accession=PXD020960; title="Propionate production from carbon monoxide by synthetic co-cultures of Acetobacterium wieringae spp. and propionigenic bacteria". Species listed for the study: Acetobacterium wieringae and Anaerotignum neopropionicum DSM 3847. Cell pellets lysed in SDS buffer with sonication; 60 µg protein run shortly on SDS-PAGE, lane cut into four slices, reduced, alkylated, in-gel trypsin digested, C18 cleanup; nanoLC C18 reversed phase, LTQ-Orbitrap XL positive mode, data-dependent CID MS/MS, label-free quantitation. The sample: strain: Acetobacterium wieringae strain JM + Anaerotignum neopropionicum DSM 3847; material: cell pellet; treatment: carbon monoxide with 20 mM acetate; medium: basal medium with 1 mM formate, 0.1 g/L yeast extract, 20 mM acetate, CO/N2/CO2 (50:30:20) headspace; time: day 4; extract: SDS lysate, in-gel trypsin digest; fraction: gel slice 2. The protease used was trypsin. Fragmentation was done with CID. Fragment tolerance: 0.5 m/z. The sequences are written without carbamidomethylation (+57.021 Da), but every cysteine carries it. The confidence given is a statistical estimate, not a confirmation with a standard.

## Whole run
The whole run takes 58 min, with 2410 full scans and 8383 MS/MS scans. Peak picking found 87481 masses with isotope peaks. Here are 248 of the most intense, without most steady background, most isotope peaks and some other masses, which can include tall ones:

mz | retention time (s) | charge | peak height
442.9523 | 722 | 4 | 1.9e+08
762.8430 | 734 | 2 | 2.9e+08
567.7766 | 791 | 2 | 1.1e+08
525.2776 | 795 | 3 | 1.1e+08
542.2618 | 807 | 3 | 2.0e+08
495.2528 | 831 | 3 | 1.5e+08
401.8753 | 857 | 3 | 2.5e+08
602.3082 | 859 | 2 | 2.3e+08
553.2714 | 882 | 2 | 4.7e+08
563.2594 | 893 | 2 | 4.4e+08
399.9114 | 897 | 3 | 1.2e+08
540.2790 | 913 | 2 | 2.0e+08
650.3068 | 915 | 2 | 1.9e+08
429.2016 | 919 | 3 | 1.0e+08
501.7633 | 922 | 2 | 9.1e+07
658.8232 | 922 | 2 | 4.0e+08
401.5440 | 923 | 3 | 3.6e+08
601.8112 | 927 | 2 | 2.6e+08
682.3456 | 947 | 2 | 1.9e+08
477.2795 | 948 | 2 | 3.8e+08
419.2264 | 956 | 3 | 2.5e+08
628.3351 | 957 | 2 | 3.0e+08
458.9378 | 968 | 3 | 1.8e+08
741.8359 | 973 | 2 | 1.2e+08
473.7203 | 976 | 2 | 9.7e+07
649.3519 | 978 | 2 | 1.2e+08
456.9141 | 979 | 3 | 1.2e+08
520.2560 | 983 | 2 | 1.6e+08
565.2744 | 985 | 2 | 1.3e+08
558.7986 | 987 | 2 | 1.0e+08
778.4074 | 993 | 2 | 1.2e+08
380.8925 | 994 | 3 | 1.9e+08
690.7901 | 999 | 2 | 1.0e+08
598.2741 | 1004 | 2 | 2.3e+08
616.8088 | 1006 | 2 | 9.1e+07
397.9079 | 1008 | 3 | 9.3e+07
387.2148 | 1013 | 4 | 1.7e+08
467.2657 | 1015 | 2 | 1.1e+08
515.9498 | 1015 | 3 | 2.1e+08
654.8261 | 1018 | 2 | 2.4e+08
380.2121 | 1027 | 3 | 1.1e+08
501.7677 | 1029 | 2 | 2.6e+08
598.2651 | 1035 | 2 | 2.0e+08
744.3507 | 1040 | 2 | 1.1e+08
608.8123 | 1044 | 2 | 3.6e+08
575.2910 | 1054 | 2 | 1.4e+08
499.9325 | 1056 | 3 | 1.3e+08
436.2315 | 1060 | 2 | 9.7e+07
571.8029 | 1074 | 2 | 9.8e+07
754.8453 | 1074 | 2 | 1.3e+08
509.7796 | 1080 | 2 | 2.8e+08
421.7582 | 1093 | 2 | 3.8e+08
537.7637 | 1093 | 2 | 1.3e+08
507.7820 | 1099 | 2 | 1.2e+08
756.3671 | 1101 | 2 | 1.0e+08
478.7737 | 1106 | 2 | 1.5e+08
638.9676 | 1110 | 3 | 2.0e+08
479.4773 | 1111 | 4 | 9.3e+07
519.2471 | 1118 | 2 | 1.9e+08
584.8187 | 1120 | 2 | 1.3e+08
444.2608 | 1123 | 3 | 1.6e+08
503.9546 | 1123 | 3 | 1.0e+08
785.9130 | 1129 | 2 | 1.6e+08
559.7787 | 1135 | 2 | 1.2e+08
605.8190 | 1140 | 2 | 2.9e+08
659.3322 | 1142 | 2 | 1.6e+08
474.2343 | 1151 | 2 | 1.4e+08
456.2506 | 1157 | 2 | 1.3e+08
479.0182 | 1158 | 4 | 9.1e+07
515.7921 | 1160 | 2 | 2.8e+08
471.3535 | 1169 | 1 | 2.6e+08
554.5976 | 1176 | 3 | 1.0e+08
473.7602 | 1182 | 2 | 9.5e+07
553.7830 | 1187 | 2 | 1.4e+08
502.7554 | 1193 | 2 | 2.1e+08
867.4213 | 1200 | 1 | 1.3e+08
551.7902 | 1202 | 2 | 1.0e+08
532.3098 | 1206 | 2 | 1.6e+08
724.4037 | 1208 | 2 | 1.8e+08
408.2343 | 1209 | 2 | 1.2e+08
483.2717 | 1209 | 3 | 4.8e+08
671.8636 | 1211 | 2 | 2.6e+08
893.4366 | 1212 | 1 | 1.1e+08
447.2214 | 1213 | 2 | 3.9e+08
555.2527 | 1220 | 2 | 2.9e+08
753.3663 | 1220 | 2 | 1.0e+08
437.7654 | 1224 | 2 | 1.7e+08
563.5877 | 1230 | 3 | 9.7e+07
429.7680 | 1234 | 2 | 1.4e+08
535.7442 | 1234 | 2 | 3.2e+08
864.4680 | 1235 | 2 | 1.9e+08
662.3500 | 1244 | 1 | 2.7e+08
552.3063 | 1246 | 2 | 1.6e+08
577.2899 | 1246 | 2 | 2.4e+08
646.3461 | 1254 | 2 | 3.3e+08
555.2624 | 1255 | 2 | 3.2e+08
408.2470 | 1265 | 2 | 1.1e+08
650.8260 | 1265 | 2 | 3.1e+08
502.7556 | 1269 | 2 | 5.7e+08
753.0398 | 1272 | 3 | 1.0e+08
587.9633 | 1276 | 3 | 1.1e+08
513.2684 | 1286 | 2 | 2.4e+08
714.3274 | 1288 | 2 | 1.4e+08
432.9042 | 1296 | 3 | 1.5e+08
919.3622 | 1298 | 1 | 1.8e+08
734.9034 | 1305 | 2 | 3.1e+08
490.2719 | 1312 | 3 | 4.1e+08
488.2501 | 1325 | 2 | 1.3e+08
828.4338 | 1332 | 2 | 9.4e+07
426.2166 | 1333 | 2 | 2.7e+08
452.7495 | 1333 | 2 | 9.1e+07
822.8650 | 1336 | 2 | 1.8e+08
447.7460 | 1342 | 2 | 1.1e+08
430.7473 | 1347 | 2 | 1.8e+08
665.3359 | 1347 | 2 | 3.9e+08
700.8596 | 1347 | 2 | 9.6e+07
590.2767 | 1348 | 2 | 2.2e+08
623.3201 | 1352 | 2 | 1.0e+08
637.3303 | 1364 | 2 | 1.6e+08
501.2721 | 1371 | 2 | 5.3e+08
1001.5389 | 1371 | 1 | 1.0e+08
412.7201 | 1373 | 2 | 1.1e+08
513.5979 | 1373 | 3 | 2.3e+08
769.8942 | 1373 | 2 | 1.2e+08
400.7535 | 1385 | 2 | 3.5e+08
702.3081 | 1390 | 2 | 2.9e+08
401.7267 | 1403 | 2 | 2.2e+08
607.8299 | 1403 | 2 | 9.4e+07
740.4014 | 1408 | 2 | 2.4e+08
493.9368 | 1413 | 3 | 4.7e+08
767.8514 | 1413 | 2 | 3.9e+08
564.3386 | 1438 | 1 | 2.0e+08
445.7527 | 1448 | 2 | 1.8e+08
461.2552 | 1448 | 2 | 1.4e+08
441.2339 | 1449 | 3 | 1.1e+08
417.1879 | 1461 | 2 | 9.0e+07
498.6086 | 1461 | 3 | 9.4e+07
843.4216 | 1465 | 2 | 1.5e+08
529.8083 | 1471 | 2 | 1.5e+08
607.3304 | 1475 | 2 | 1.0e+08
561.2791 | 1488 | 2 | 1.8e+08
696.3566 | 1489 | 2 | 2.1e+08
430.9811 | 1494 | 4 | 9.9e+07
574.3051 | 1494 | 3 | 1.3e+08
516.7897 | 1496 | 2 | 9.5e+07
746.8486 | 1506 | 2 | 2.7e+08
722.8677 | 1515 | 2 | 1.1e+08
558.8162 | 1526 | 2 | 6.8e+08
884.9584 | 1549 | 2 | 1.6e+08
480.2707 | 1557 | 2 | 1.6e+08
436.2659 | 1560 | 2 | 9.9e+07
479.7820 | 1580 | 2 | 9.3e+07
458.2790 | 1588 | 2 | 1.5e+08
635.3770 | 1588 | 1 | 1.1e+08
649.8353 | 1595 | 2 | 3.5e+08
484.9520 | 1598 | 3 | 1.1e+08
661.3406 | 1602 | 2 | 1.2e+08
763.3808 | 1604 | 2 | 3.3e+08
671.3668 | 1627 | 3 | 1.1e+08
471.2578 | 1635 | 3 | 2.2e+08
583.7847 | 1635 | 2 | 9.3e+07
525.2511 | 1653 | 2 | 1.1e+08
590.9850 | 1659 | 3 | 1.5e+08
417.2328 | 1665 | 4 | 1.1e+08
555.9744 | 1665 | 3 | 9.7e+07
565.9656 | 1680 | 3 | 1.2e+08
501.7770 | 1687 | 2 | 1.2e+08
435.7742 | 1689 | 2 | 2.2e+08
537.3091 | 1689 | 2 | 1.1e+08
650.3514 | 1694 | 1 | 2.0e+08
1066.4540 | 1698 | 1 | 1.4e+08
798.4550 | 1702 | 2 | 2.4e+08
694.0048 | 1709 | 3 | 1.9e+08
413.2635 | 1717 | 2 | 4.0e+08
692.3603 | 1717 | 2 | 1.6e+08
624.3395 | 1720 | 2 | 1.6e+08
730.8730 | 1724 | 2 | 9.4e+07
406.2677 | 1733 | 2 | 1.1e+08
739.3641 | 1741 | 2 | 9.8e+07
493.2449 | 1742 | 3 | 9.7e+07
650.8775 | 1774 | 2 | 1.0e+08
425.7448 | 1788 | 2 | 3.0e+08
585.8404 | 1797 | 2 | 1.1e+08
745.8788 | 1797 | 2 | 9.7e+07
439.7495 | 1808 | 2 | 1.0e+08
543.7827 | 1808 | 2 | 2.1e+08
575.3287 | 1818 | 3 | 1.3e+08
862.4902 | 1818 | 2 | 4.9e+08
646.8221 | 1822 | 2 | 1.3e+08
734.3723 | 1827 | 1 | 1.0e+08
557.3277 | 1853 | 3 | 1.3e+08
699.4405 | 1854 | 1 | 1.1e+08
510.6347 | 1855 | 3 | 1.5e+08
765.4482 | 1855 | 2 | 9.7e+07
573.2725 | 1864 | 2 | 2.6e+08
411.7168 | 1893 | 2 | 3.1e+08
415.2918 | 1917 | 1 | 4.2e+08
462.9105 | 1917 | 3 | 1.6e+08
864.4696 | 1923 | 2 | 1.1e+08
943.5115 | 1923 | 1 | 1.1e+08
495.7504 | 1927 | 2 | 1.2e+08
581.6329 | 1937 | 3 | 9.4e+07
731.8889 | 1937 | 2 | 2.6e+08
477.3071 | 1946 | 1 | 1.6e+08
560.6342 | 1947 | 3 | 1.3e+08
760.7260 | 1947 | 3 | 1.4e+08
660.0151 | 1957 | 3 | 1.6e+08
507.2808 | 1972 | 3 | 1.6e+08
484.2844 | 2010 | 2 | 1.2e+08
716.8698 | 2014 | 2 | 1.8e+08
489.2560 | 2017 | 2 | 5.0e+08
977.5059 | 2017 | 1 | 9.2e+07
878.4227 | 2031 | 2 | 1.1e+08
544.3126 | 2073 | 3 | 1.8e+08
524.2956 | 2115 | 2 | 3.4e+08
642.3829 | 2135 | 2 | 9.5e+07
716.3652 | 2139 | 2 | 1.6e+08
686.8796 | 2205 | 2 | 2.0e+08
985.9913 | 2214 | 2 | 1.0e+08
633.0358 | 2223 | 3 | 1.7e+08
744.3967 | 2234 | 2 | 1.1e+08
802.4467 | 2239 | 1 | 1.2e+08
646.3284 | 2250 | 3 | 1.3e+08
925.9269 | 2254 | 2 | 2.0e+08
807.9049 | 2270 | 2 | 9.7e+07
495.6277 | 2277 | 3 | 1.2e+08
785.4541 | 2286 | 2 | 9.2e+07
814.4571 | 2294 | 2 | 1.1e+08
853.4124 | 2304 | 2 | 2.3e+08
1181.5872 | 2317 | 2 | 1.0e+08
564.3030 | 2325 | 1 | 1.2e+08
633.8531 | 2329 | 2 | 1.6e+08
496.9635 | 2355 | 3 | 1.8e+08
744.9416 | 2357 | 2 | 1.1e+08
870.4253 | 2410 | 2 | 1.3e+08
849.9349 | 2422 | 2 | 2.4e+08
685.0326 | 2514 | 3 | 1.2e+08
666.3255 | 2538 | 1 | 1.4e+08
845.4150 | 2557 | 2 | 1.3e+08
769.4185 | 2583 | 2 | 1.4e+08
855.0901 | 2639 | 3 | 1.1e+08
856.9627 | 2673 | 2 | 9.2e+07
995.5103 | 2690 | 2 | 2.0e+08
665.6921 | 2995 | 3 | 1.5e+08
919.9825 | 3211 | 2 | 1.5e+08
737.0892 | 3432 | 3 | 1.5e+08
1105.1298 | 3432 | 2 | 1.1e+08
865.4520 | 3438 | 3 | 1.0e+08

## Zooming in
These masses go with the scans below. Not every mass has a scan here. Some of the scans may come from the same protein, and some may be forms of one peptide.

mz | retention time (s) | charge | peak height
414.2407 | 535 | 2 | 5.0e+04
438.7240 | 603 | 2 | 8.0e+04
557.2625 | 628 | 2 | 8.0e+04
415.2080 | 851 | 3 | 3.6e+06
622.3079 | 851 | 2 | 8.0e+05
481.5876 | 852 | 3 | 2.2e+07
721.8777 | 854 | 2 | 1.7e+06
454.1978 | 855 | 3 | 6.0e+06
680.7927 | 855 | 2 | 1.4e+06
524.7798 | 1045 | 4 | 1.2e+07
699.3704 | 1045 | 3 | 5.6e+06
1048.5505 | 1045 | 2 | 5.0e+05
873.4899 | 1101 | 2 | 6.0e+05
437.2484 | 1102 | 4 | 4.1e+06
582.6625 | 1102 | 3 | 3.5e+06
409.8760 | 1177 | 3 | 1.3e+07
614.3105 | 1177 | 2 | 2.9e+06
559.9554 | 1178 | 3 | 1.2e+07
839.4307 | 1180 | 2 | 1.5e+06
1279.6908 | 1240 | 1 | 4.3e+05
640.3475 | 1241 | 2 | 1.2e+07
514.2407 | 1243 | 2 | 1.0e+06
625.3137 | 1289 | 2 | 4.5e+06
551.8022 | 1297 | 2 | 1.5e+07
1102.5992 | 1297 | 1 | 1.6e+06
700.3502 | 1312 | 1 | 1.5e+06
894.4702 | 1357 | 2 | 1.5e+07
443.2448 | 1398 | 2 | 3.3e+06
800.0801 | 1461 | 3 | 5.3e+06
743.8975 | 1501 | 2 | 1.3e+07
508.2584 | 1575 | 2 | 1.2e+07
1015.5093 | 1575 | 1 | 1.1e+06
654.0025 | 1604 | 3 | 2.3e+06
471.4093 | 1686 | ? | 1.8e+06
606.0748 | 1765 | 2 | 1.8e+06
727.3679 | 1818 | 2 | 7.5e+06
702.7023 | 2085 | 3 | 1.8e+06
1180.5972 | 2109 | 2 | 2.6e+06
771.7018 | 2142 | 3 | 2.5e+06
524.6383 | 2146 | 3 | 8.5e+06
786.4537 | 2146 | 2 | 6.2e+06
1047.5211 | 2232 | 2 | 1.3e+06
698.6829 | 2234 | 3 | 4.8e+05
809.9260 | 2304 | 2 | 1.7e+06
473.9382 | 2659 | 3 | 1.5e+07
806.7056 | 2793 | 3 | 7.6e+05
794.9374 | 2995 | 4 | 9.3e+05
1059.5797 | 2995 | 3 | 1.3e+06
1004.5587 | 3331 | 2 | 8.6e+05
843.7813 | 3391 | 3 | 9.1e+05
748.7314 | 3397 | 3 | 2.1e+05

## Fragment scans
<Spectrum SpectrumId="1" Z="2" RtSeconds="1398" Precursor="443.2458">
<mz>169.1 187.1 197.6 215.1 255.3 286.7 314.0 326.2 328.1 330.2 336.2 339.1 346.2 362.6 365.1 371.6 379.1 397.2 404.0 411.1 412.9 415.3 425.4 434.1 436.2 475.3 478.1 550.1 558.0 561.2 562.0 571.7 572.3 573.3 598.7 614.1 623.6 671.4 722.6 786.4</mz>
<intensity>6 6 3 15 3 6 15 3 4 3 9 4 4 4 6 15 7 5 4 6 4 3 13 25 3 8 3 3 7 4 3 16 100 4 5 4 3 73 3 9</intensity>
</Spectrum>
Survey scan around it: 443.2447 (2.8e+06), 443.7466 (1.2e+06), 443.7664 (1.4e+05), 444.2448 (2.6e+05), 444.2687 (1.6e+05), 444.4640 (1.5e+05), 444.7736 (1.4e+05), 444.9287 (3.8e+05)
Peptide matches: {"VDVPAAWK": "99%"}
Ions assigned:
m/z 475.3: y4
m/z 572.3: y5
m/z 286.7: y5++
m/z 671.4: y6
m/z 336.2: y6++
m/z 786.4: y7
m/z 215.1: b2
m/z 314.0: b3
m/z 187.1: a2
m/z 434.1: parent-H2O++
m/z 573.3: y5 13C

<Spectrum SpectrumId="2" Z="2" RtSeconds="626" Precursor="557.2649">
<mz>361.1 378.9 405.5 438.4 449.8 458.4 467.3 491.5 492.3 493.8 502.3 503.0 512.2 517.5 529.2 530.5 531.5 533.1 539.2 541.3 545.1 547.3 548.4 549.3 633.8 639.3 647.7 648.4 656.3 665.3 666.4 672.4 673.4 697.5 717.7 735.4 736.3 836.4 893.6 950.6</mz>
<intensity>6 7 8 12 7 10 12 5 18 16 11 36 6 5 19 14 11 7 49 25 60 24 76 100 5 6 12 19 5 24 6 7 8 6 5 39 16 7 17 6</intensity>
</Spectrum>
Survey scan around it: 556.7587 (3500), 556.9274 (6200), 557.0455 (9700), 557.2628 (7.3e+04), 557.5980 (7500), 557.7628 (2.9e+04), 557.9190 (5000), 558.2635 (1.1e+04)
Peptide matches: {"YGGTSVGSTER": "99%"}
Ions assigned:
m/z 492.3: y4
m/z 549.3: y5
m/z 648.4: y6
m/z 735.4: y7
m/z 836.4: y8
m/z 893.6: y9
m/z 950.6: y10
m/z 438.4: y9-H2O++
m/z 361.1: b4-H2O
m/z 547.3: b6-H2O
m/z 548.4: parent-H2O++
m/z 736.3: y7 13C

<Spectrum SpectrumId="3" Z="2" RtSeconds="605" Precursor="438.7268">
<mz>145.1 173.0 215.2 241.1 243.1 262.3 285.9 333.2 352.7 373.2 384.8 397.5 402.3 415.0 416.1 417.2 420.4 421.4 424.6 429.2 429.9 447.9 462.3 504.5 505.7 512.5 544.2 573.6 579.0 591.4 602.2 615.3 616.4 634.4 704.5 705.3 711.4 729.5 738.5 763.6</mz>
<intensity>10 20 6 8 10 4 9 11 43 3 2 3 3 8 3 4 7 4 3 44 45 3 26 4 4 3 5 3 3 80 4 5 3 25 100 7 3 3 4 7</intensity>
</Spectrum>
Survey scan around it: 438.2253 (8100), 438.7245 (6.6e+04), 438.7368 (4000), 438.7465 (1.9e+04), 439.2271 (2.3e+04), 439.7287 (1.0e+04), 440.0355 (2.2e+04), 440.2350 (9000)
Peptide matches: {"TAIEEASR": "90%"}
Ions assigned:
m/z 262.3: y2
m/z 333.2: y3
m/z 462.3: y4
m/z 591.4: y5
m/z 704.5: y6
m/z 352.7: y6++
m/z 173.0: b2
m/z 544.2: b5
m/z 615.3: b6
m/z 145.1: a2
m/z 429.9: parent-H2O++
m/z 705.3: y6 13C

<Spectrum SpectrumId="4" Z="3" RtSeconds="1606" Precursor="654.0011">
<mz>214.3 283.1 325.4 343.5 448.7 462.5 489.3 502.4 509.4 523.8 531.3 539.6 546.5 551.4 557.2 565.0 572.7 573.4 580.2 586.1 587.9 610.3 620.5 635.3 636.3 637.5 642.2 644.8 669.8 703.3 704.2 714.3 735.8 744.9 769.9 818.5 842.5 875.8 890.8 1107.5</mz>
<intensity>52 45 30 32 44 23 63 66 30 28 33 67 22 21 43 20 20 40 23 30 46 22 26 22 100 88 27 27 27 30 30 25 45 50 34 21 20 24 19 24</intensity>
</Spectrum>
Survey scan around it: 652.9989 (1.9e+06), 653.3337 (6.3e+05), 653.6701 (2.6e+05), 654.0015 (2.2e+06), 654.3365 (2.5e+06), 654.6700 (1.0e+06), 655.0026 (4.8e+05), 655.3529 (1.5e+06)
Peptide matches: unassigned

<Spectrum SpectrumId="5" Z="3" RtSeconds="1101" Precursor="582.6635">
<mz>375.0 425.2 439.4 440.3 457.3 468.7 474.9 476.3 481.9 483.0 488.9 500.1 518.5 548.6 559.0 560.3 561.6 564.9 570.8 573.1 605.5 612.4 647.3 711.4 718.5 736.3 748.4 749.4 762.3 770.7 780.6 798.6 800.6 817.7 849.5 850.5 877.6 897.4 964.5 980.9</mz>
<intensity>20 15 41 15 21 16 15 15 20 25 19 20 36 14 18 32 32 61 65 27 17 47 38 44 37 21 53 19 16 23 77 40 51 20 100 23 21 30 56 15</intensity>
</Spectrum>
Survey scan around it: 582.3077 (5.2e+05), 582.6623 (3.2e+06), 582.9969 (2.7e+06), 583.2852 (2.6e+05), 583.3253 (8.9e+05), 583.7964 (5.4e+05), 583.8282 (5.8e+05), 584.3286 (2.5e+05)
Peptide matches: {"QRVDIVSVTTSGKVEK": "99%"}
Ions assigned:
m/z 560.3: y5
m/z 647.3: y6
m/z 748.4: y7
m/z 375.0: y7++
m/z 849.5: y8
m/z 425.2: y8++
m/z 474.9: y9++
m/z 518.5: y10++
m/z 612.4: b5
m/z 711.4: b6
m/z 798.6: b7
m/z 897.4: b8
m/z 500.1: b9++
m/z 736.3: b14++
m/z 800.6: b15++
m/z 749.4: y7 13C
m/z 850.5: y8 13C

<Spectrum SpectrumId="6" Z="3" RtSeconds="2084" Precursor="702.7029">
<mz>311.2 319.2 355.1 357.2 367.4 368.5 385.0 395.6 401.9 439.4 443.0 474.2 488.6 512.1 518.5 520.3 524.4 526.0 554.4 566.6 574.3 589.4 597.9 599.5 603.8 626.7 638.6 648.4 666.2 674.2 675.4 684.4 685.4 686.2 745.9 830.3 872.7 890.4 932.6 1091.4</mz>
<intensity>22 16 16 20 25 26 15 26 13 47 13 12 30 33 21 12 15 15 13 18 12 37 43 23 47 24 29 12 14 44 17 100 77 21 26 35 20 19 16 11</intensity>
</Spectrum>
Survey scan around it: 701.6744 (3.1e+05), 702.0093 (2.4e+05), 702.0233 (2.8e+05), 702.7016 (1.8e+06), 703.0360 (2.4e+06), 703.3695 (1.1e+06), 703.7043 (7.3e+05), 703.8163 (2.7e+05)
Peptide matches: unidentified

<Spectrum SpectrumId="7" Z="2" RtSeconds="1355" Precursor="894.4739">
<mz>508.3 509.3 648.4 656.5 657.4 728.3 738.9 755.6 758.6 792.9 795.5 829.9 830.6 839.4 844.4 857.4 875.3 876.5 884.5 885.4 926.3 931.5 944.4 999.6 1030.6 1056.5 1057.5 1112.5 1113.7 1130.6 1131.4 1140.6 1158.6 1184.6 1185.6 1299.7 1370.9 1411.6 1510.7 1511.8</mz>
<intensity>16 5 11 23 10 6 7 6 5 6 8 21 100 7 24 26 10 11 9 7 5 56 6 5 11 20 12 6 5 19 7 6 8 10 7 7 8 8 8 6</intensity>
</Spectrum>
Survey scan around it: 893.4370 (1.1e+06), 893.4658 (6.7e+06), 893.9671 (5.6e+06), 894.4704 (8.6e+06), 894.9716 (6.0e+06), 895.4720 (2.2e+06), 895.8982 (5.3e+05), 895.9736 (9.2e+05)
Peptide matches: {"VVITGCGAVSPVGSTVER": "90%"}
Ions assigned:
m/z 648.4: y6
m/z 844.4: y8
m/z 931.5: y9
m/z 1030.6: y10
m/z 1158.6: y12
m/z 738.9: y15++
m/z 795.5: y16++
m/z 857.4: b9
m/z 944.4: b10
m/z 839.4: b9-H2O

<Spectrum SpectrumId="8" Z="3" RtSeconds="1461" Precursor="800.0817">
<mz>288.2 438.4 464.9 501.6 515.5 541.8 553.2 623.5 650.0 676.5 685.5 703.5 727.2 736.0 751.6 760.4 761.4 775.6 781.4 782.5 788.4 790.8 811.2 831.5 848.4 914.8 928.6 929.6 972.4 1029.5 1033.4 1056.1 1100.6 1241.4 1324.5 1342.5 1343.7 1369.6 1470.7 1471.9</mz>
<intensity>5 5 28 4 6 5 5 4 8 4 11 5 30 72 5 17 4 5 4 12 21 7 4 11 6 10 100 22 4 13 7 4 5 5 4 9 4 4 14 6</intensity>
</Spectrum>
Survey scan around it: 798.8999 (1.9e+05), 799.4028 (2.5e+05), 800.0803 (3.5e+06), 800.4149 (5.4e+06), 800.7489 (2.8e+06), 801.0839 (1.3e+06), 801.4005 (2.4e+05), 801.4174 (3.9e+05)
Peptide matches: {"KPVIDPTPTGYEATPAGSDNVLR": "99%"}
Ions assigned:
m/z 288.2: y2
m/z 703.5: y6
m/z 760.4: y7
m/z 831.5: y8
m/z 928.6: y9
m/z 464.9: y9++
m/z 1029.5: y10
m/z 515.5: y10++
m/z 1100.6: y11
m/z 438.4: b4
m/z 553.2: b5
m/z 751.6: b7
m/z 650.0: b12++
m/z 1369.6: b13
m/z 685.5: b13++
m/z 1470.7: b14
m/z 736.0: b14++
m/z 1056.1: b21++
m/z 541.8: y11-H2O++
m/z 676.5: b13-H2O++
m/z 727.2: b14-H2O++
m/z 775.6: b15-H2O++
m/z 811.2: b16-H2O++
m/z 914.8: y18-H2O++ or y18-NH3++
m/z 761.4: y7 13C
m/z 929.6: y9 13C
m/z 1471.9: b14 13C

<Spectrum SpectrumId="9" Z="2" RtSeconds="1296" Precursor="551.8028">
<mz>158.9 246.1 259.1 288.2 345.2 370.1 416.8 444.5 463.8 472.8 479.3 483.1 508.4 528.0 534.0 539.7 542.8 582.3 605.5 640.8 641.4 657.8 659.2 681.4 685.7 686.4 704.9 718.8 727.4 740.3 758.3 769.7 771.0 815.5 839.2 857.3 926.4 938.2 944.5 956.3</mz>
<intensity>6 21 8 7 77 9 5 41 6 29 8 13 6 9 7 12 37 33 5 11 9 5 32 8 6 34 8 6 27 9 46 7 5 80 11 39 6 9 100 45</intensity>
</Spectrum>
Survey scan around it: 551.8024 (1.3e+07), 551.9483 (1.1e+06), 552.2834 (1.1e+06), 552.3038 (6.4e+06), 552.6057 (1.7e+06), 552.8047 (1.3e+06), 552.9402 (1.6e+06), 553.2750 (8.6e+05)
Peptide matches: {"SAEEELVVVK": "99%"}
Ions assigned:
m/z 246.1: y2
m/z 345.2: y3
m/z 444.5: y4
m/z 686.4: y6
m/z 815.5: y7
m/z 944.5: y8
m/z 472.8: y8++
m/z 508.4: y9++
m/z 158.9: b2
m/z 288.2: b3
m/z 659.2: b6
m/z 758.3: b7
m/z 857.3: b8
m/z 956.3: b9
m/z 926.4: y8-H2O
m/z 463.8: y8-H2O++
m/z 528.0: b5-H2O
m/z 740.3: b7-H2O
m/z 542.8: parent-H2O++

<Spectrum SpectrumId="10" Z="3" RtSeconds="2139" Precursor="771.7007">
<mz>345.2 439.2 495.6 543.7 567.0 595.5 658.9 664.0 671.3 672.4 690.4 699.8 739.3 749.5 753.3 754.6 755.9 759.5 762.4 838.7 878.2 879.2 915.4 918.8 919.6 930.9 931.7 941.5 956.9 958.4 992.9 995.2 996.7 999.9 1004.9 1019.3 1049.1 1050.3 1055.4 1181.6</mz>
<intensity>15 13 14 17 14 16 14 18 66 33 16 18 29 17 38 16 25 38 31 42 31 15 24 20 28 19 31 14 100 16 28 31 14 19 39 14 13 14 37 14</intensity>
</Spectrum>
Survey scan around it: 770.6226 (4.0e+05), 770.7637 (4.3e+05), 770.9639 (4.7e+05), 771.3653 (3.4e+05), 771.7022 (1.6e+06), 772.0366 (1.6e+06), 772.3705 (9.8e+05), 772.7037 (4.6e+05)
Peptide matches: {"HNETPGLGALAAGEWNDQFTGK": "99%"}
Ions assigned:
m/z 995.2: y8
m/z 1181.6: y10
m/z 754.6: y14++
m/z 749.5: b7
m/z 439.2: b9++
m/z 495.6: b10++
m/z 567.0: b12++
m/z 595.5: b13++
m/z 753.3: b15++
m/z 931.7: b18++
m/z 1004.9: b19++
m/z 1055.4: b20++

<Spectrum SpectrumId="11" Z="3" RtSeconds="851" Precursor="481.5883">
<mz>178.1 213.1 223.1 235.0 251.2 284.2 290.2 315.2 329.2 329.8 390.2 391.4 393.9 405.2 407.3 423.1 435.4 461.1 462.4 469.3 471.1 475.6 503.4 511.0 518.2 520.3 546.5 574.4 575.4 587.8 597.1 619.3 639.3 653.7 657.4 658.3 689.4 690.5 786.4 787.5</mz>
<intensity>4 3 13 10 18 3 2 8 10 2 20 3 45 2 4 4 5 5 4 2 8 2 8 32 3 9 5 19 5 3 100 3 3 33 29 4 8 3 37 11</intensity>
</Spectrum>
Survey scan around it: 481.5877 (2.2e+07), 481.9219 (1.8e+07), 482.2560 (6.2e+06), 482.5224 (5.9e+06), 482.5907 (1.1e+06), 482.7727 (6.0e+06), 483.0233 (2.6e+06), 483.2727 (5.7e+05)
Peptide matches: {"HITAPHPDAIGGTR": "99%"}
Ions assigned:
m/z 390.2: y4
m/z 503.4: y5
m/z 574.4: y6
m/z 689.4: y7
m/z 786.4: y8
m/z 393.9: y8++
m/z 511.0: y10++
m/z 546.5: y11++
m/z 597.1: y12++
m/z 653.7: y13++
m/z 251.2: b2
m/z 423.1: b4
m/z 520.3: b5
m/z 657.4: b6
m/z 329.2: b6++
m/z 435.4: b8++
m/z 315.2: y3-H2O
m/z 405.2: b4-H2O
m/z 223.1: a2
m/z 391.4: y4 13C
m/z 575.4: y6 13C
m/z 658.3: b6 13C
m/z 690.5: y7 13C
m/z 787.5: y8 13C

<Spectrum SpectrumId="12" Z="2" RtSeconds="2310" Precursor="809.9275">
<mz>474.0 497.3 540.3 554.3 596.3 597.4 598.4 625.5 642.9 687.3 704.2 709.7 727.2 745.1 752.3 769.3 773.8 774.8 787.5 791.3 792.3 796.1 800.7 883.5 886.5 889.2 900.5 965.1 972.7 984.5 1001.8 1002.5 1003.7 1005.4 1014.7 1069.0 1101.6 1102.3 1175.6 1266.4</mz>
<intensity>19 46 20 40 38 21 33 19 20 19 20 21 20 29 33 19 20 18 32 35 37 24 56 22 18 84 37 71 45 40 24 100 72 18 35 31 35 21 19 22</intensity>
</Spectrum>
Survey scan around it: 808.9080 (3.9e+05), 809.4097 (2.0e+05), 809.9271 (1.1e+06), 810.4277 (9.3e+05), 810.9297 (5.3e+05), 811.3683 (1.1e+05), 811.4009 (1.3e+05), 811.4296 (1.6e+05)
Peptide matches: {"TNIDGIFAGGDIALGGK": "90%"}
Ions assigned:
m/z 787.5: y9
m/z 1005.4: y11
m/z 1175.6: y13
m/z 540.3: y6-H2O
m/z 596.3: b6-H2O
m/z 800.7: parent-H2O++

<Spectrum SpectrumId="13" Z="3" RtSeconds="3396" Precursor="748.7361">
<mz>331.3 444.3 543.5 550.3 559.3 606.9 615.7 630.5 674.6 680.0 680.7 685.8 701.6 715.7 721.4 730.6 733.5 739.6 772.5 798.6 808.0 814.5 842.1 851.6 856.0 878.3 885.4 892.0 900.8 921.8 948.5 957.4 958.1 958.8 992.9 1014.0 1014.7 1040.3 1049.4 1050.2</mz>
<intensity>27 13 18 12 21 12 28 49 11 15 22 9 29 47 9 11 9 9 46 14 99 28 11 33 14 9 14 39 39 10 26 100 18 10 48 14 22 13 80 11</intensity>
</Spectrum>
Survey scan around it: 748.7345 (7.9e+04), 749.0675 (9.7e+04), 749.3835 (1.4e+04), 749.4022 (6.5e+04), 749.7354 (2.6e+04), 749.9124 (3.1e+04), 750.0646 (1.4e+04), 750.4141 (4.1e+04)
Peptide matches: {"SM[+15.9949]TGHM[+15.9949]LGAAGAIEAIASVLALK": "90%"}
Ions assigned:
m/z 331.3: y3
m/z 444.3: y4
m/z 543.5: y5
m/z 630.5: y6
m/z 701.6: y7
m/z 814.5: y8
m/z 885.4: y9
m/z 1014.7: y10
m/z 559.3: b12++
m/z 615.7: b13++
m/z 680.7: b14++
m/z 715.7: b15++
m/z 772.5: b16++
m/z 808.0: b17++
m/z 851.6: b18++
m/z 900.8: b19++
m/z 957.4: b20++
m/z 992.9: b21++
m/z 1049.4: b22++
m/z 550.3: b12-H2O++
m/z 606.9: b13-H2O++
m/z 892.0: b19-H2O++
m/z 948.5: b20-H2O++

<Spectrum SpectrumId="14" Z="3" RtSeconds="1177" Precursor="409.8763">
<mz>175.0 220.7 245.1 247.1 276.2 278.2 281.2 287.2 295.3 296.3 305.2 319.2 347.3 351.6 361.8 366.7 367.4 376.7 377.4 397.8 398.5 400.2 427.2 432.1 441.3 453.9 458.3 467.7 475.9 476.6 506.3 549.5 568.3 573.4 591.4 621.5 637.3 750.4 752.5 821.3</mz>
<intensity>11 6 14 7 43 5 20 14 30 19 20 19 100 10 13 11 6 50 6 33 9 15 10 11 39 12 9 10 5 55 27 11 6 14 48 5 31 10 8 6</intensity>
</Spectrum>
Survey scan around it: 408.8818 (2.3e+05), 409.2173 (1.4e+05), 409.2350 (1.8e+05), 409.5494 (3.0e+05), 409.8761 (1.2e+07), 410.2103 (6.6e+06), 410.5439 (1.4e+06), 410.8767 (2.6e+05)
Peptide matches: {"AIHLAMDEATR": "99%"}
Ions assigned:
m/z 175.0: y1
m/z 276.2: y2
m/z 347.3: y3
m/z 591.4: y5
m/z 361.8: y6++
m/z 453.9: y8++
m/z 506.3: b5
m/z 637.3: b6
m/z 319.2: b6++
m/z 752.5: b7
m/z 376.7: b7++
m/z 441.3: b8++
m/z 458.3: y4-H2O
m/z 287.2: y5-H2O++
m/z 432.1: b8-H2O++
m/z 467.7: b9-H2O++
m/z 476.6: b9++ or y4

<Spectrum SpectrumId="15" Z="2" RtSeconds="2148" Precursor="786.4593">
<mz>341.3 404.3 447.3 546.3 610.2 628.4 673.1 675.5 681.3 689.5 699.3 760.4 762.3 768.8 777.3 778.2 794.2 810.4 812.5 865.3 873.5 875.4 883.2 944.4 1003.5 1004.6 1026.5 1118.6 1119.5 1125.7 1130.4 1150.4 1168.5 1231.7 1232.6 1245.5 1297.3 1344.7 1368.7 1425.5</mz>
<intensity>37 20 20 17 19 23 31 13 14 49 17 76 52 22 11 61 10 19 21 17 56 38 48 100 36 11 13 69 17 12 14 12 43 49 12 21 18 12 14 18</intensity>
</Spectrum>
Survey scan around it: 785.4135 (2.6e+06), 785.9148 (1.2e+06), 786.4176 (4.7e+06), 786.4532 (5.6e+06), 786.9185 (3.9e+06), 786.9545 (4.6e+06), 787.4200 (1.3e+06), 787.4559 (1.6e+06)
Peptide matches: {"NLLIDKLSEVSNVK": "99%"}
Ions assigned:
m/z 447.3: y4
m/z 546.3: y5
m/z 675.5: y6
m/z 762.3: y7
m/z 875.4: y8
m/z 1003.5: y9
m/z 1118.6: y10
m/z 1231.7: y11
m/z 1344.7: y12
m/z 673.1: y12++
m/z 341.3: b3
m/z 810.4: b7
m/z 1026.5: b9
m/z 1125.7: b10
m/z 777.3: parent-H2O++
m/z 778.2: parent-NH3++
m/z 1004.6: y9 13C
m/z 1119.5: y10 13C
m/z 1232.6: y11 13C

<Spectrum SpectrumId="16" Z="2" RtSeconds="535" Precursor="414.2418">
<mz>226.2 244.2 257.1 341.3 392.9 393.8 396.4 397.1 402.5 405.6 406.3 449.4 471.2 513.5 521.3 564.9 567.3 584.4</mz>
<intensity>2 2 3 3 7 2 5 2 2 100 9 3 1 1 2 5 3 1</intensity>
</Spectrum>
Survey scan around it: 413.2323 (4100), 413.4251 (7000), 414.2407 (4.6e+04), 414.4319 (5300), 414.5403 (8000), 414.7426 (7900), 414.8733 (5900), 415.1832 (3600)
Peptide matches: {"QADRLPK": "98%"}
Ions assigned:
m/z 244.2: y2
m/z 257.1: y4++
m/z 471.2: b4
m/z 584.4: b5
m/z 226.2: y2-H2O
m/z 567.3: b5-NH3
m/z 405.6: parent-H2O++

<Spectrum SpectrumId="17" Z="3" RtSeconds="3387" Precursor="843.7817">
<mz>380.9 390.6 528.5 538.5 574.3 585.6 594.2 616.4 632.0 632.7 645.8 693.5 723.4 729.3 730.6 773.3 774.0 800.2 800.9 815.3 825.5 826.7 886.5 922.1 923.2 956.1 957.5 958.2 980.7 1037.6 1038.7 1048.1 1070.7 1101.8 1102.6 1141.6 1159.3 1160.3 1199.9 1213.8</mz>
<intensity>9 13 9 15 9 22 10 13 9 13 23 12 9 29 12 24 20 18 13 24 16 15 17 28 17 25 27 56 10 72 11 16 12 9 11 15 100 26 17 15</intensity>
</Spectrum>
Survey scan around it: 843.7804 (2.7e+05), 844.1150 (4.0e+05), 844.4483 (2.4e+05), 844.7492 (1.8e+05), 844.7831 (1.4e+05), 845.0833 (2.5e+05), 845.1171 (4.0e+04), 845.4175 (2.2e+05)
Peptide matches: {"VLDQCAATAEVLAEIADALKGSGVK": "60%", "IIGGIGVSGGSVAEDMTVAQAGLDALK": "25%"}
More than one sequence is compatible with the scan.
Ions assigned for the first candidate:
m/z 800.9: y16++
m/z 922.1: y19++
m/z 957.5: y20++
m/z 1037.6: y21++
m/z 1101.8: y22++
m/z 1159.3: y23++
m/z 773.3: y23+++
m/z 616.4: b5
m/z 1070.7: b21++
m/z 1141.6: b11-NH3

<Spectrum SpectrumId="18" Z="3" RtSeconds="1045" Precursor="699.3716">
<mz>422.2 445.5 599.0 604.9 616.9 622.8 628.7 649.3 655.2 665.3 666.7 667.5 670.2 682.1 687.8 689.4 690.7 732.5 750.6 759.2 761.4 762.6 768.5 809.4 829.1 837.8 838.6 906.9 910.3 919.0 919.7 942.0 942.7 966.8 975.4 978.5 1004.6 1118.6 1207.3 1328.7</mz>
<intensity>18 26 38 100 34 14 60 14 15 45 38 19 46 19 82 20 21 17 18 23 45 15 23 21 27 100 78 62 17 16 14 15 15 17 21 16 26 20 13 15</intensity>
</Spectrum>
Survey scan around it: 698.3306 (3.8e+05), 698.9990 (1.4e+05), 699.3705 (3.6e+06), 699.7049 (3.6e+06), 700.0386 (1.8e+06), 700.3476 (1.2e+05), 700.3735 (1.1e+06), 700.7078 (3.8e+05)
Peptide matches: {"VNAHGTSTPLNDKSETIAIK": "99%"}
Ions assigned:
m/z 761.4: y7
m/z 445.5: y8++
m/z 1004.6: y9
m/z 1118.6: y10
m/z 1328.7: y12
m/z 665.3: y12++
m/z 759.2: y14++
m/z 809.4: y15++
m/z 837.8: y16++
m/z 906.9: y17++
m/z 942.0: y18++
m/z 628.7: y18+++
m/z 666.7: y19+++
m/z 422.2: b4
m/z 768.5: b8
m/z 978.5: b10
m/z 919.0: b18++
m/z 975.4: b19++
m/z 829.1: y16-H2O++
m/z 649.3: b7-H2O
m/z 910.3: b18-H2O++
m/z 762.6: y7 13C

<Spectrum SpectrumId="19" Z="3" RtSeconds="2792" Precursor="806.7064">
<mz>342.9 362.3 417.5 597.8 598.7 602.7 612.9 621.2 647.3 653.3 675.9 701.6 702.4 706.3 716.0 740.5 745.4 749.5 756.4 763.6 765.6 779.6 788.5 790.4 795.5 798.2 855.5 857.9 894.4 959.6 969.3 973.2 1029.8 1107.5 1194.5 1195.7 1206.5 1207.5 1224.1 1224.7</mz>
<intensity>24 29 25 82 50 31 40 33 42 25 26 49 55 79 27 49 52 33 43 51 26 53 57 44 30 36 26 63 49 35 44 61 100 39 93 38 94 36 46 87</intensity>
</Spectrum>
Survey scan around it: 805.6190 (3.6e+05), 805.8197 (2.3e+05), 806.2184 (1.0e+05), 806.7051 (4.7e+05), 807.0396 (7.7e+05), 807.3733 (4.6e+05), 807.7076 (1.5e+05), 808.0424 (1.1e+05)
Peptide matches: {"EACNPFYDKVPEIVADYMEK": "90%"}
Ions assigned:
m/z 756.4: y6
m/z 855.5: y7
m/z 1194.5: y10
m/z 597.8: y10++
m/z 647.3: y11++
m/z 1029.8: y17++
m/z 1224.7: b10
m/z 612.9: b10++
m/z 342.9: b3-H2O or y5++
m/z 1195.7: y10 13C

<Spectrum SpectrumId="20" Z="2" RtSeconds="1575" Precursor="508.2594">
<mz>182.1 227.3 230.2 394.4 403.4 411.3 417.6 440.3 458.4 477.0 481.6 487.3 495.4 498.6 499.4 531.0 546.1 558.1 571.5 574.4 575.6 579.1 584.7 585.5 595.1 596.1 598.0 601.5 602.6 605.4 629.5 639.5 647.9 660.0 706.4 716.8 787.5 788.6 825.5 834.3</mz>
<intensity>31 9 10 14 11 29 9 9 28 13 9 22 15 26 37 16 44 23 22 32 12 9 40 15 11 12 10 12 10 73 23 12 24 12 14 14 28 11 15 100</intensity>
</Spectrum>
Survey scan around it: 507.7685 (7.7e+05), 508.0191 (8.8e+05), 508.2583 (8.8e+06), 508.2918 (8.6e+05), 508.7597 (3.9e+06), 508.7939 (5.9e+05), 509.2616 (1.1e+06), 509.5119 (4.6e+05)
Peptide matches: {"KTDLFTQY": "98%"}
Ions assigned:
m/z 182.1: y1
m/z 411.3: y3
m/z 230.2: b2
m/z 458.4: b4
m/z 605.4: b5
m/z 706.4: b6
m/z 834.3: b7
m/z 440.3: b4-H2O
m/z 499.4: parent-H2O++

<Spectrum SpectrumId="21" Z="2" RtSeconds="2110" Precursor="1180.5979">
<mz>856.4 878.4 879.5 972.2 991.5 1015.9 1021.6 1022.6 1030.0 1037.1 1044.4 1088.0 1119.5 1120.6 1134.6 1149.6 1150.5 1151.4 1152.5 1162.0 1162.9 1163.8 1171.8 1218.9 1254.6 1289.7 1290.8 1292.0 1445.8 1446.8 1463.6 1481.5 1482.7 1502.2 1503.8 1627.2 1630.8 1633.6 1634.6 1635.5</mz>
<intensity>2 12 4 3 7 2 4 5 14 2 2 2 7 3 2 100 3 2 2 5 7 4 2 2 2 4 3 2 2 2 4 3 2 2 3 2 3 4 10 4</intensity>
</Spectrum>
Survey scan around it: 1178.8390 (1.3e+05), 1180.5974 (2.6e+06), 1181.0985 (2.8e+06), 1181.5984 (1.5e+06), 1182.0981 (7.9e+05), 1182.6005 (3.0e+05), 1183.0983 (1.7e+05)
Peptide matches: {"WDALQDAN[+0.9840]GVAVKLPYAEATAR": "40%", "WDALQ[+0.9840]DANGVAVKLPYAEATAR": "15%"}
These differ only in where the modification sits.
Ions assigned for the first candidate:
m/z 878.4: y8
m/z 991.5: y9
m/z 1119.5: y10
m/z 1289.7: y12
m/z 1445.8: y14
m/z 1030.0: y20++
m/z 1482.7: b14
m/z 879.5: y8 13C
m/z 1120.6: y10 13C
m/z 1290.8: y12 13C
m/z 1446.8: y14 13C

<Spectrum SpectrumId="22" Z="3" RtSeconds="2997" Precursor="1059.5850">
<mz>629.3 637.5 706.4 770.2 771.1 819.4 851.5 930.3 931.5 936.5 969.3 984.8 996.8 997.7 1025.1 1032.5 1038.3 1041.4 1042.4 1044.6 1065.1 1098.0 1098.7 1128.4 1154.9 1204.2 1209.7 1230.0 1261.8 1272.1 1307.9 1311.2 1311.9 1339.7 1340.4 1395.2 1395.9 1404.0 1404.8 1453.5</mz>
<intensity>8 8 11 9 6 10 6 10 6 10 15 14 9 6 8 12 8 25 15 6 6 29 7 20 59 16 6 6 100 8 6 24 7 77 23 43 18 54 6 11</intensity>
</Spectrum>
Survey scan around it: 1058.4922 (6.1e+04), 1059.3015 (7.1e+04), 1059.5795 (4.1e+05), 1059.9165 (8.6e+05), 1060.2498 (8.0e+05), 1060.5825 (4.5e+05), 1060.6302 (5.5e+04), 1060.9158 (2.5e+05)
Peptide matches: {"VATVQGVDVLNINELANAVKPIVLPGEEM[+15.9949]K": "98%"}
Ions assigned:
m/z 706.4: y6
m/z 819.4: y7
m/z 1128.4: y10
m/z 984.8: y18++
m/z 1041.4: y19++
m/z 1098.0: y20++
m/z 1154.9: y21++
m/z 1204.2: y22++
m/z 1261.8: y23++
m/z 1311.2: y24++
m/z 1339.7: y25++
m/z 1404.0: y26++
m/z 936.5: y26+++
m/z 1453.5: y27++
m/z 969.3: y27+++
m/z 1209.7: b12
m/z 1025.1: b20++
m/z 851.5: b9-H2O
m/z 770.2: b8 or y21+++
m/z 1395.2: y26-NH3++ or y26-H2O++

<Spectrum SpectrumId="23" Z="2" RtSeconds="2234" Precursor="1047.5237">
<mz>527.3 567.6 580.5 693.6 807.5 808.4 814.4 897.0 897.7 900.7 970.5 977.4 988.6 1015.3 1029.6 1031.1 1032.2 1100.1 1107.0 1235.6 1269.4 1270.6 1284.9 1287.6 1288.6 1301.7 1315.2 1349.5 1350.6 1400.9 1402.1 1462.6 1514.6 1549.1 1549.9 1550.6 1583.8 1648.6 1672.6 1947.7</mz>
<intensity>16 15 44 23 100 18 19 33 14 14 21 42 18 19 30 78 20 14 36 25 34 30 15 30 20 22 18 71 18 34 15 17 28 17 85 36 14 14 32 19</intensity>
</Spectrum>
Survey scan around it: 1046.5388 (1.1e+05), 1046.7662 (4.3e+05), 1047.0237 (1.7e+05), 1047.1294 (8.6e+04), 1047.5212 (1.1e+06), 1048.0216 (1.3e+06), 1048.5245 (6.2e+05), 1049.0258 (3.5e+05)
Peptide matches: {"DSVSGVSLNEEGINLSAFQK": "99%"}
Ions assigned:
m/z 580.5: y5
m/z 693.6: y6
m/z 807.5: y7
m/z 977.4: y9
m/z 1235.6: y11
m/z 1349.5: y12
m/z 1462.6: y13
m/z 1549.9: y14
m/z 1648.6: y15
m/z 897.0: y17++
m/z 988.6: b10
m/z 1287.6: b13
m/z 1514.6: b15
m/z 1672.6: b17
m/z 1947.7: b19
m/z 527.3: b6-H2O
m/z 970.5: b10-H2O
m/z 1269.4: b13-H2O
m/z 1583.8: b16-H2O
m/z 808.4: y7 13C
m/z 1270.6: b13-H2O 13C
m/z 1288.6: b13 13C
m/z 1350.6: y12 13C

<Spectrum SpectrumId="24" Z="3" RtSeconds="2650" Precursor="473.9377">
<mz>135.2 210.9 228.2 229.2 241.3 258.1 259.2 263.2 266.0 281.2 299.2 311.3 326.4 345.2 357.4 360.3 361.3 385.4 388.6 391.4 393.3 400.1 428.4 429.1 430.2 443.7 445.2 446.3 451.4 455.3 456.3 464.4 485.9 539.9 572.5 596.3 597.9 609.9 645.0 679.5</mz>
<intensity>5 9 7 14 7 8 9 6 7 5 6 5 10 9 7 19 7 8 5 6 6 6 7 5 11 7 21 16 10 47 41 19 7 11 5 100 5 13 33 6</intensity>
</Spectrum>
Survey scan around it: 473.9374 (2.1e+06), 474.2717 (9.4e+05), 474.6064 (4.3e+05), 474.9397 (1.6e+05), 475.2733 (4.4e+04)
Peptide matches: {"MPILNKFSKWR": "50%"}
Ions assigned:
m/z 539.9: y8++
m/z 360.3: y8+++
m/z 596.3: y9++
m/z 645.0: y10++
m/z 229.2: b2
m/z 455.3: b4
m/z 679.5: b6-H2O

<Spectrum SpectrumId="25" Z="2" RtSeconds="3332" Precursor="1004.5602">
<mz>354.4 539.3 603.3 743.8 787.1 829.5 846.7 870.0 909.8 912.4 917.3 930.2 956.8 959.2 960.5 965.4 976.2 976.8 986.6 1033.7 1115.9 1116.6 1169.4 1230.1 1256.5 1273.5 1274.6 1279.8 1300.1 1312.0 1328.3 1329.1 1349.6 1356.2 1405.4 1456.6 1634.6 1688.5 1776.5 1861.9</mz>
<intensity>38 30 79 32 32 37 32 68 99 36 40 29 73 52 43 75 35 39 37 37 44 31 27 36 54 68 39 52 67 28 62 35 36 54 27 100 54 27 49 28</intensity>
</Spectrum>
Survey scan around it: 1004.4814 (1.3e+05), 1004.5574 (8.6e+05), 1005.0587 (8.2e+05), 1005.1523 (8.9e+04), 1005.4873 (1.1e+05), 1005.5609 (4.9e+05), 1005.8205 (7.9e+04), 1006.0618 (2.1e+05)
Peptide matches: {"YIGSSTAVIVTSILQTAAGR": "70%"}
Ions assigned:
m/z 603.3: y6
m/z 1116.6: y11
m/z 1328.3: y13
m/z 1405.4: b14
m/z 1634.6: b16
m/z 1688.5: b17-NH3

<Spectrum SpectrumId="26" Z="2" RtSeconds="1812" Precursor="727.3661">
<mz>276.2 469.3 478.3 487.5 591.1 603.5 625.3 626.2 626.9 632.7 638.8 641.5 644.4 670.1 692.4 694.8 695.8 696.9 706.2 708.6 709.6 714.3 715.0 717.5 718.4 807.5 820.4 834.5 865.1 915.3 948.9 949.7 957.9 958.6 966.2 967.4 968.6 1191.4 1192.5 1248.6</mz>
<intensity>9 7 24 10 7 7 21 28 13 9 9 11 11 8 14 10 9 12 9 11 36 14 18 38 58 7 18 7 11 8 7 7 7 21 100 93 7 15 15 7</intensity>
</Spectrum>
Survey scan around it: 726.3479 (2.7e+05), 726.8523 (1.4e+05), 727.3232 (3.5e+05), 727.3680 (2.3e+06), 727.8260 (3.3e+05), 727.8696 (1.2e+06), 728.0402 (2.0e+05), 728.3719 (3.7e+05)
Peptide matches: {"TATNVFQTISDTR": "99%"}
Ions assigned:
m/z 276.2: y2
m/z 478.3: y4
m/z 692.4: y6
m/z 820.4: y7
m/z 641.5: y11++
m/z 487.5: b5
m/z 469.3: b5-H2O
m/z 958.6: b9-H2O
m/z 718.4: parent-H2O++

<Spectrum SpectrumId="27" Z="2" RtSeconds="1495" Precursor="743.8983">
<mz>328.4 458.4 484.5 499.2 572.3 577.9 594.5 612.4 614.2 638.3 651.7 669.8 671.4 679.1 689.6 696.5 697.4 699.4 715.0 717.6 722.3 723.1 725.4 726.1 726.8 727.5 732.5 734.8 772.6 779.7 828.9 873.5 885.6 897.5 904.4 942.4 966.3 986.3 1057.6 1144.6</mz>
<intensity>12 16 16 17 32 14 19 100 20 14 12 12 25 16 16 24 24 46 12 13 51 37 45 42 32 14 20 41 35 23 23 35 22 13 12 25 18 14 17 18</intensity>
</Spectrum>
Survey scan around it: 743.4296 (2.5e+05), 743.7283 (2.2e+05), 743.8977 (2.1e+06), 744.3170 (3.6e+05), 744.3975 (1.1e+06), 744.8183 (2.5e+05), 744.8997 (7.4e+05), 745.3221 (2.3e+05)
Peptide matches: {"TNLTALTTVNDPAR": "99%"}
Ions assigned:
m/z 458.4: y4
m/z 572.3: y5
m/z 671.4: y6
m/z 772.6: y7
m/z 873.5: y8
m/z 986.3: y9
m/z 1057.6: y10
m/z 614.2: b6
m/z 1144.6: b11
m/z 484.5: b5-NH3
m/z 697.4: b7-H2O
m/z 897.5: b9-H2O
m/z 734.8: parent-H2O++

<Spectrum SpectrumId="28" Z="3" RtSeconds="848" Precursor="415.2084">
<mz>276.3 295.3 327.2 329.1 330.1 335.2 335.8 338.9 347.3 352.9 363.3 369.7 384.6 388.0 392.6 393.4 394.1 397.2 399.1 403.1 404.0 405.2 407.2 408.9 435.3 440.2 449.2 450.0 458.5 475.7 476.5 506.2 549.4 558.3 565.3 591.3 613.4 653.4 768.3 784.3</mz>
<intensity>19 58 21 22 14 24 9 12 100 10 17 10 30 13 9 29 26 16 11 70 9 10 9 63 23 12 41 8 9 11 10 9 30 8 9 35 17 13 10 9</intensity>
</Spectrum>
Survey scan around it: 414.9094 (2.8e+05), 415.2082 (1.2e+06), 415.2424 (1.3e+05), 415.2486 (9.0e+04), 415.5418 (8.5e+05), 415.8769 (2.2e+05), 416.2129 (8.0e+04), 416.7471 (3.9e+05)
Compared with scan 14, the neutral mass is about 16.00 Da heavier. Shared peaks include that scan's b5, y2, y3 and y5. Moved by the same mass, divided by the ion's charge: that scan's b6 to 653.4, b6++ to 327.2, b7 to 768.3, b7++ to 384.6, b8++ to 449.2.
Peptide matches: {"AIHLAM[+15.9949]DEATR": "99%"}
Ions assigned:
m/z 276.3: y2
m/z 347.3: y3
m/z 476.5: y4
m/z 591.3: y5
m/z 369.7: y6++
m/z 405.2: y7++
m/z 435.3: b4
m/z 506.2: b5
m/z 653.4: b6
m/z 327.2: b6++
m/z 768.3: b7
m/z 384.6: b7++
m/z 449.2: b8++

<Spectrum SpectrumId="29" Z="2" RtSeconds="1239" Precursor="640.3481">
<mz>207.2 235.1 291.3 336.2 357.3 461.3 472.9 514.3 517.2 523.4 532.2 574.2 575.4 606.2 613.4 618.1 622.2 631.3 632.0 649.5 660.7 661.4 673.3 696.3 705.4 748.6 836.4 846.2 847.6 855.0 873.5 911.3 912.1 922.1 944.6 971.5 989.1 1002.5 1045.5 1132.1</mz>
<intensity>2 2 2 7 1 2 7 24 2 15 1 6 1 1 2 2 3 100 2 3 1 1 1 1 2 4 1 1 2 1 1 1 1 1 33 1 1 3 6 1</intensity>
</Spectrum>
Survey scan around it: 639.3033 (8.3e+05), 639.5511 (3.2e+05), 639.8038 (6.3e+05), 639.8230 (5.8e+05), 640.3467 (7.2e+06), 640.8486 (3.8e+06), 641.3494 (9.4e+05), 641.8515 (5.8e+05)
Peptide matches: {"YATPVVSTGLGSK": "99%"}
Ions assigned:
m/z 649.5: y7
m/z 748.6: y8
m/z 944.6: y10
m/z 472.9: y10++
m/z 1045.5: y11
m/z 523.4: y11++
m/z 235.1: b2
m/z 336.2: b3
m/z 514.3: b5-H2O
m/z 613.4: b6-H2O
m/z 207.2: a2

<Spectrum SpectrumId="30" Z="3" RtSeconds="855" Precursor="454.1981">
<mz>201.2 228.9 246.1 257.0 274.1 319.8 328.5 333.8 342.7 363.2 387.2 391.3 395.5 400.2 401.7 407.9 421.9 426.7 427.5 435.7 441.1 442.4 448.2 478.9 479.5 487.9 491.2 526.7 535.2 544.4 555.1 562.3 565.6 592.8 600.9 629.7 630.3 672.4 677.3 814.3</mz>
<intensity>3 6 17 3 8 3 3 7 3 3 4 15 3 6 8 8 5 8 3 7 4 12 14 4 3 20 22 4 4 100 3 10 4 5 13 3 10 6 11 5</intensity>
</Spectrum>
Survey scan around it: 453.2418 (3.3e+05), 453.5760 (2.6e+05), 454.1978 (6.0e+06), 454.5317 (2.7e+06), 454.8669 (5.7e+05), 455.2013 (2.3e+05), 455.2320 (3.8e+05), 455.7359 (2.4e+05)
Peptide matches: {"CLLCHDAPCSK": "99%"}
Ions assigned:
m/z 491.2: y4
m/z 562.3: y5
m/z 677.3: y6
m/z 814.3: y7
m/z 407.9: y7++
m/z 487.9: y8++
m/z 544.4: y9++
m/z 600.9: y10++
m/z 274.1: b2
m/z 387.2: b3
m/z 342.7: b5++
m/z 400.2: b6++
m/z 435.7: b7++
m/z 391.3: b6-H2O++
m/z 426.7: b7-H2O++
m/z 246.1: a2 or y4++
m/z 448.2: parent-H2O+++

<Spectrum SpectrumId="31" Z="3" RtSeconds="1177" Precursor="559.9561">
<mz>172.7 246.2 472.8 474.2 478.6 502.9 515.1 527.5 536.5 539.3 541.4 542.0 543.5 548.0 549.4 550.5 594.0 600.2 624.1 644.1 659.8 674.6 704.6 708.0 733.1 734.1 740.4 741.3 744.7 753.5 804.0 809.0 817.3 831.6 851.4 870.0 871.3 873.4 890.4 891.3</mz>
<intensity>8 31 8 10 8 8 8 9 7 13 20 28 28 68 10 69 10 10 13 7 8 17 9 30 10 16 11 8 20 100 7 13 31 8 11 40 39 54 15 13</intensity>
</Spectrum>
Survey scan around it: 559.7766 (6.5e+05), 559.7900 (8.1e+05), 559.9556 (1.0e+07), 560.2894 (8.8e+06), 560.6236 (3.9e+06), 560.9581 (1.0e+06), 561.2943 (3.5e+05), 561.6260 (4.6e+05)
Peptide matches: {"ATGTTQLRDPYIDAR": "99%"}
Ions assigned:
m/z 246.2: y2
m/z 474.2: y4
m/z 734.1: y6
m/z 624.1: y10++
m/z 674.6: y11++
m/z 753.5: y13++
m/z 502.9: y13+++
m/z 804.0: y14++
m/z 536.5: y14+++
m/z 472.8: b9++
m/z 594.0: b11-H2O++
m/z 708.0: b13-H2O++

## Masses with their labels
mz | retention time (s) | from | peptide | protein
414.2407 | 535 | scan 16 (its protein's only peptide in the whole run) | QADRLPK | Tyrosine-protein phosphatase (A0A5D0WPV5) (rests on one peptide)
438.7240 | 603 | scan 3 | TAIEEASR | preT
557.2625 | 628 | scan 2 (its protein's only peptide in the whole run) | YGGTSVGSTER | Aspartokinase (A0A5D0WM13) (rests on one peptide)
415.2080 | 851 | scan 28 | AIHLAM[+15.9949]DEATR | fabF
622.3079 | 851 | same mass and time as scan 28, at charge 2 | AIHLAM[+15.9949]DEATR | fabF
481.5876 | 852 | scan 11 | HITAPHPDAIGGTR | fabF
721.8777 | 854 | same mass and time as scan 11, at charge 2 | HITAPHPDAIGGTR | fabF
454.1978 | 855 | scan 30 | CLLCHDAPCSK | preT
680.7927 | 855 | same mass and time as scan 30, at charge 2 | CLLCHDAPCSK | preT
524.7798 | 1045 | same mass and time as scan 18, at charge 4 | VNAHGTSTPLNDKSETIAIK | fabF
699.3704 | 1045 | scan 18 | VNAHGTSTPLNDKSETIAIK | fabF
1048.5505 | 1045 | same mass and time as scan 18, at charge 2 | VNAHGTSTPLNDKSETIAIK | fabF
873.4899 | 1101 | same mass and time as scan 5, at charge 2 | QRVDIVSVTTSGKVEK | flgK
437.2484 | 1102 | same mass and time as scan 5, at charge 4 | QRVDIVSVTTSGKVEK | flgK
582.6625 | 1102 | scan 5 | QRVDIVSVTTSGKVEK | flgK
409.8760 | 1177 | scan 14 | AIHLAMDEATR | fabF
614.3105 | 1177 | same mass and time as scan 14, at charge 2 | AIHLAMDEATR | fabF
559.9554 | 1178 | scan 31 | ATGTTQLRDPYIDAR | flgK
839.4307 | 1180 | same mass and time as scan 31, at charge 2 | ATGTTQLRDPYIDAR | flgK
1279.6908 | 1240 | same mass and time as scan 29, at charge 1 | YATPVVSTGLGSK | flgK
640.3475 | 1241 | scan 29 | YATPVVSTGLGSK | flgK
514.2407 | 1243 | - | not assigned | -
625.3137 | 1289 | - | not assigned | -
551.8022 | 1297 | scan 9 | SAEEELVVVK | rnfG
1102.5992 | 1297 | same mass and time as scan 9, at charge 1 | SAEEELVVVK | rnfG
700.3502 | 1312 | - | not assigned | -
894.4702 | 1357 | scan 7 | VVITGCGAVSPVGSTVER | fabF
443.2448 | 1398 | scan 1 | VDVPAAWK | nifJ
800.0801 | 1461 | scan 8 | KPVIDPTPTGYEATPAGSDNVLR | flgK
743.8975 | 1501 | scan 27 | TNLTALTTVNDPAR | fabF
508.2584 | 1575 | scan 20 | KTDLFTQY | fabF
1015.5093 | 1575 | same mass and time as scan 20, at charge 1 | KTDLFTQY | fabF
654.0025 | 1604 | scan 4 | not assigned | -
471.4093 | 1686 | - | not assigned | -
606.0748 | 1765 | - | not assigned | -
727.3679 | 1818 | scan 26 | TATNVFQTISDTR | flgK
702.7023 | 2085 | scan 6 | not assigned | -
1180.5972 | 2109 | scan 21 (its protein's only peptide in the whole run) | WDALQDAN[+0.9840]GVAVKLPYAEATAR (only a guess) | lpxH, if the peptide is right (rests on one peptide)
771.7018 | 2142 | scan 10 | HNETPGLGALAAGEWNDQFTGK | rnfG
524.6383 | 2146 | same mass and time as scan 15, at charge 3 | NLLIDKLSEVSNVK | flgK
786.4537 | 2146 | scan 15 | NLLIDKLSEVSNVK | flgK
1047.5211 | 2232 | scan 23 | DSVSGVSLNEEGINLSAFQK | flgK
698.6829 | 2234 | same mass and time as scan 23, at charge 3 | DSVSGVSLNEEGINLSAFQK | flgK
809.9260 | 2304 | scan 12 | TNIDGIFAGGDIALGGK | preT
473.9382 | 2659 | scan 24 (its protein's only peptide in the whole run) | MPILNKFSKWR (uncertain) | HlyD family efflux transporter periplasmic adaptor subunit (A0A5D0WTA6), if the peptide is right (rests on one peptide)
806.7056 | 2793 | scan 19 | EACNPFYDKVPEIVADYMEK | nifJ
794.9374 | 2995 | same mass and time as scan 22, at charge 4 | VATVQGVDVLNINELANAVKPIVLPGEEM[+15.9949]K | PIN/TRAM domain-containing protein (A0A5D0WK73)
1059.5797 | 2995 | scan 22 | VATVQGVDVLNINELANAVKPIVLPGEEM[+15.9949]K | PIN/TRAM domain-containing protein (A0A5D0WK73)
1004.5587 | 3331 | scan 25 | YIGSSTAVIVTSILQTAAGR (uncertain) | PIN/TRAM domain-containing protein (A0A5D0WK73), if the peptide is right
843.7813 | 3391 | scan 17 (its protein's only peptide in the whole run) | VLDQCAATAEVLAEIADALKGSGVK (uncertain) | lldD, if the peptide is right (rests on one peptide)
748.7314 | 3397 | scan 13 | SM[+15.9949]TGHM[+15.9949]LGAAGAIEAIASVLALK | fabF

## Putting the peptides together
- Scans 1 and 19: 2 peptides of Pyruvate:ferredoxin oxidoreductase (nifJ, A0A1F2PLS7). These scans cover residues 230-249 and 614-621 of its 1174 residues.
- Scans 3, 12 and 30: 3 peptides of dihydrouracil dehydrogenase (NAD(+)) (preT, A0A136WDS5, Anaerotignum neopropionicum). These scans cover residues 21-39 and 383-399 of its 425 residues.
- Scans 5, 8, 15, 23, 26, 29 and 31: 7 peptides of Flagellar hook-associated protein 1 (flgK, A0A5D0WP00). These scans cover residues 40-83, 212-225, 407-429 and 477-509 of its 534 residues.
- Scans 7, 11, 13, 14, 18, 20, 27 and 28: 7 peptides of 3-oxoacyl-[acyl-carrier-protein] synthase 2 (fabF, A0A1F2PDR8). These scans cover residues 5-22, 69-76, 202-215, 266-290, 302-321 and 338-360 of its 412 residues.
- Scans 9 and 10: 2 peptides of Ion-translocating oxidoreductase complex subunit G (rnfG, A0A5D0WX22). These scans cover residues 137-168 of its 207 residues.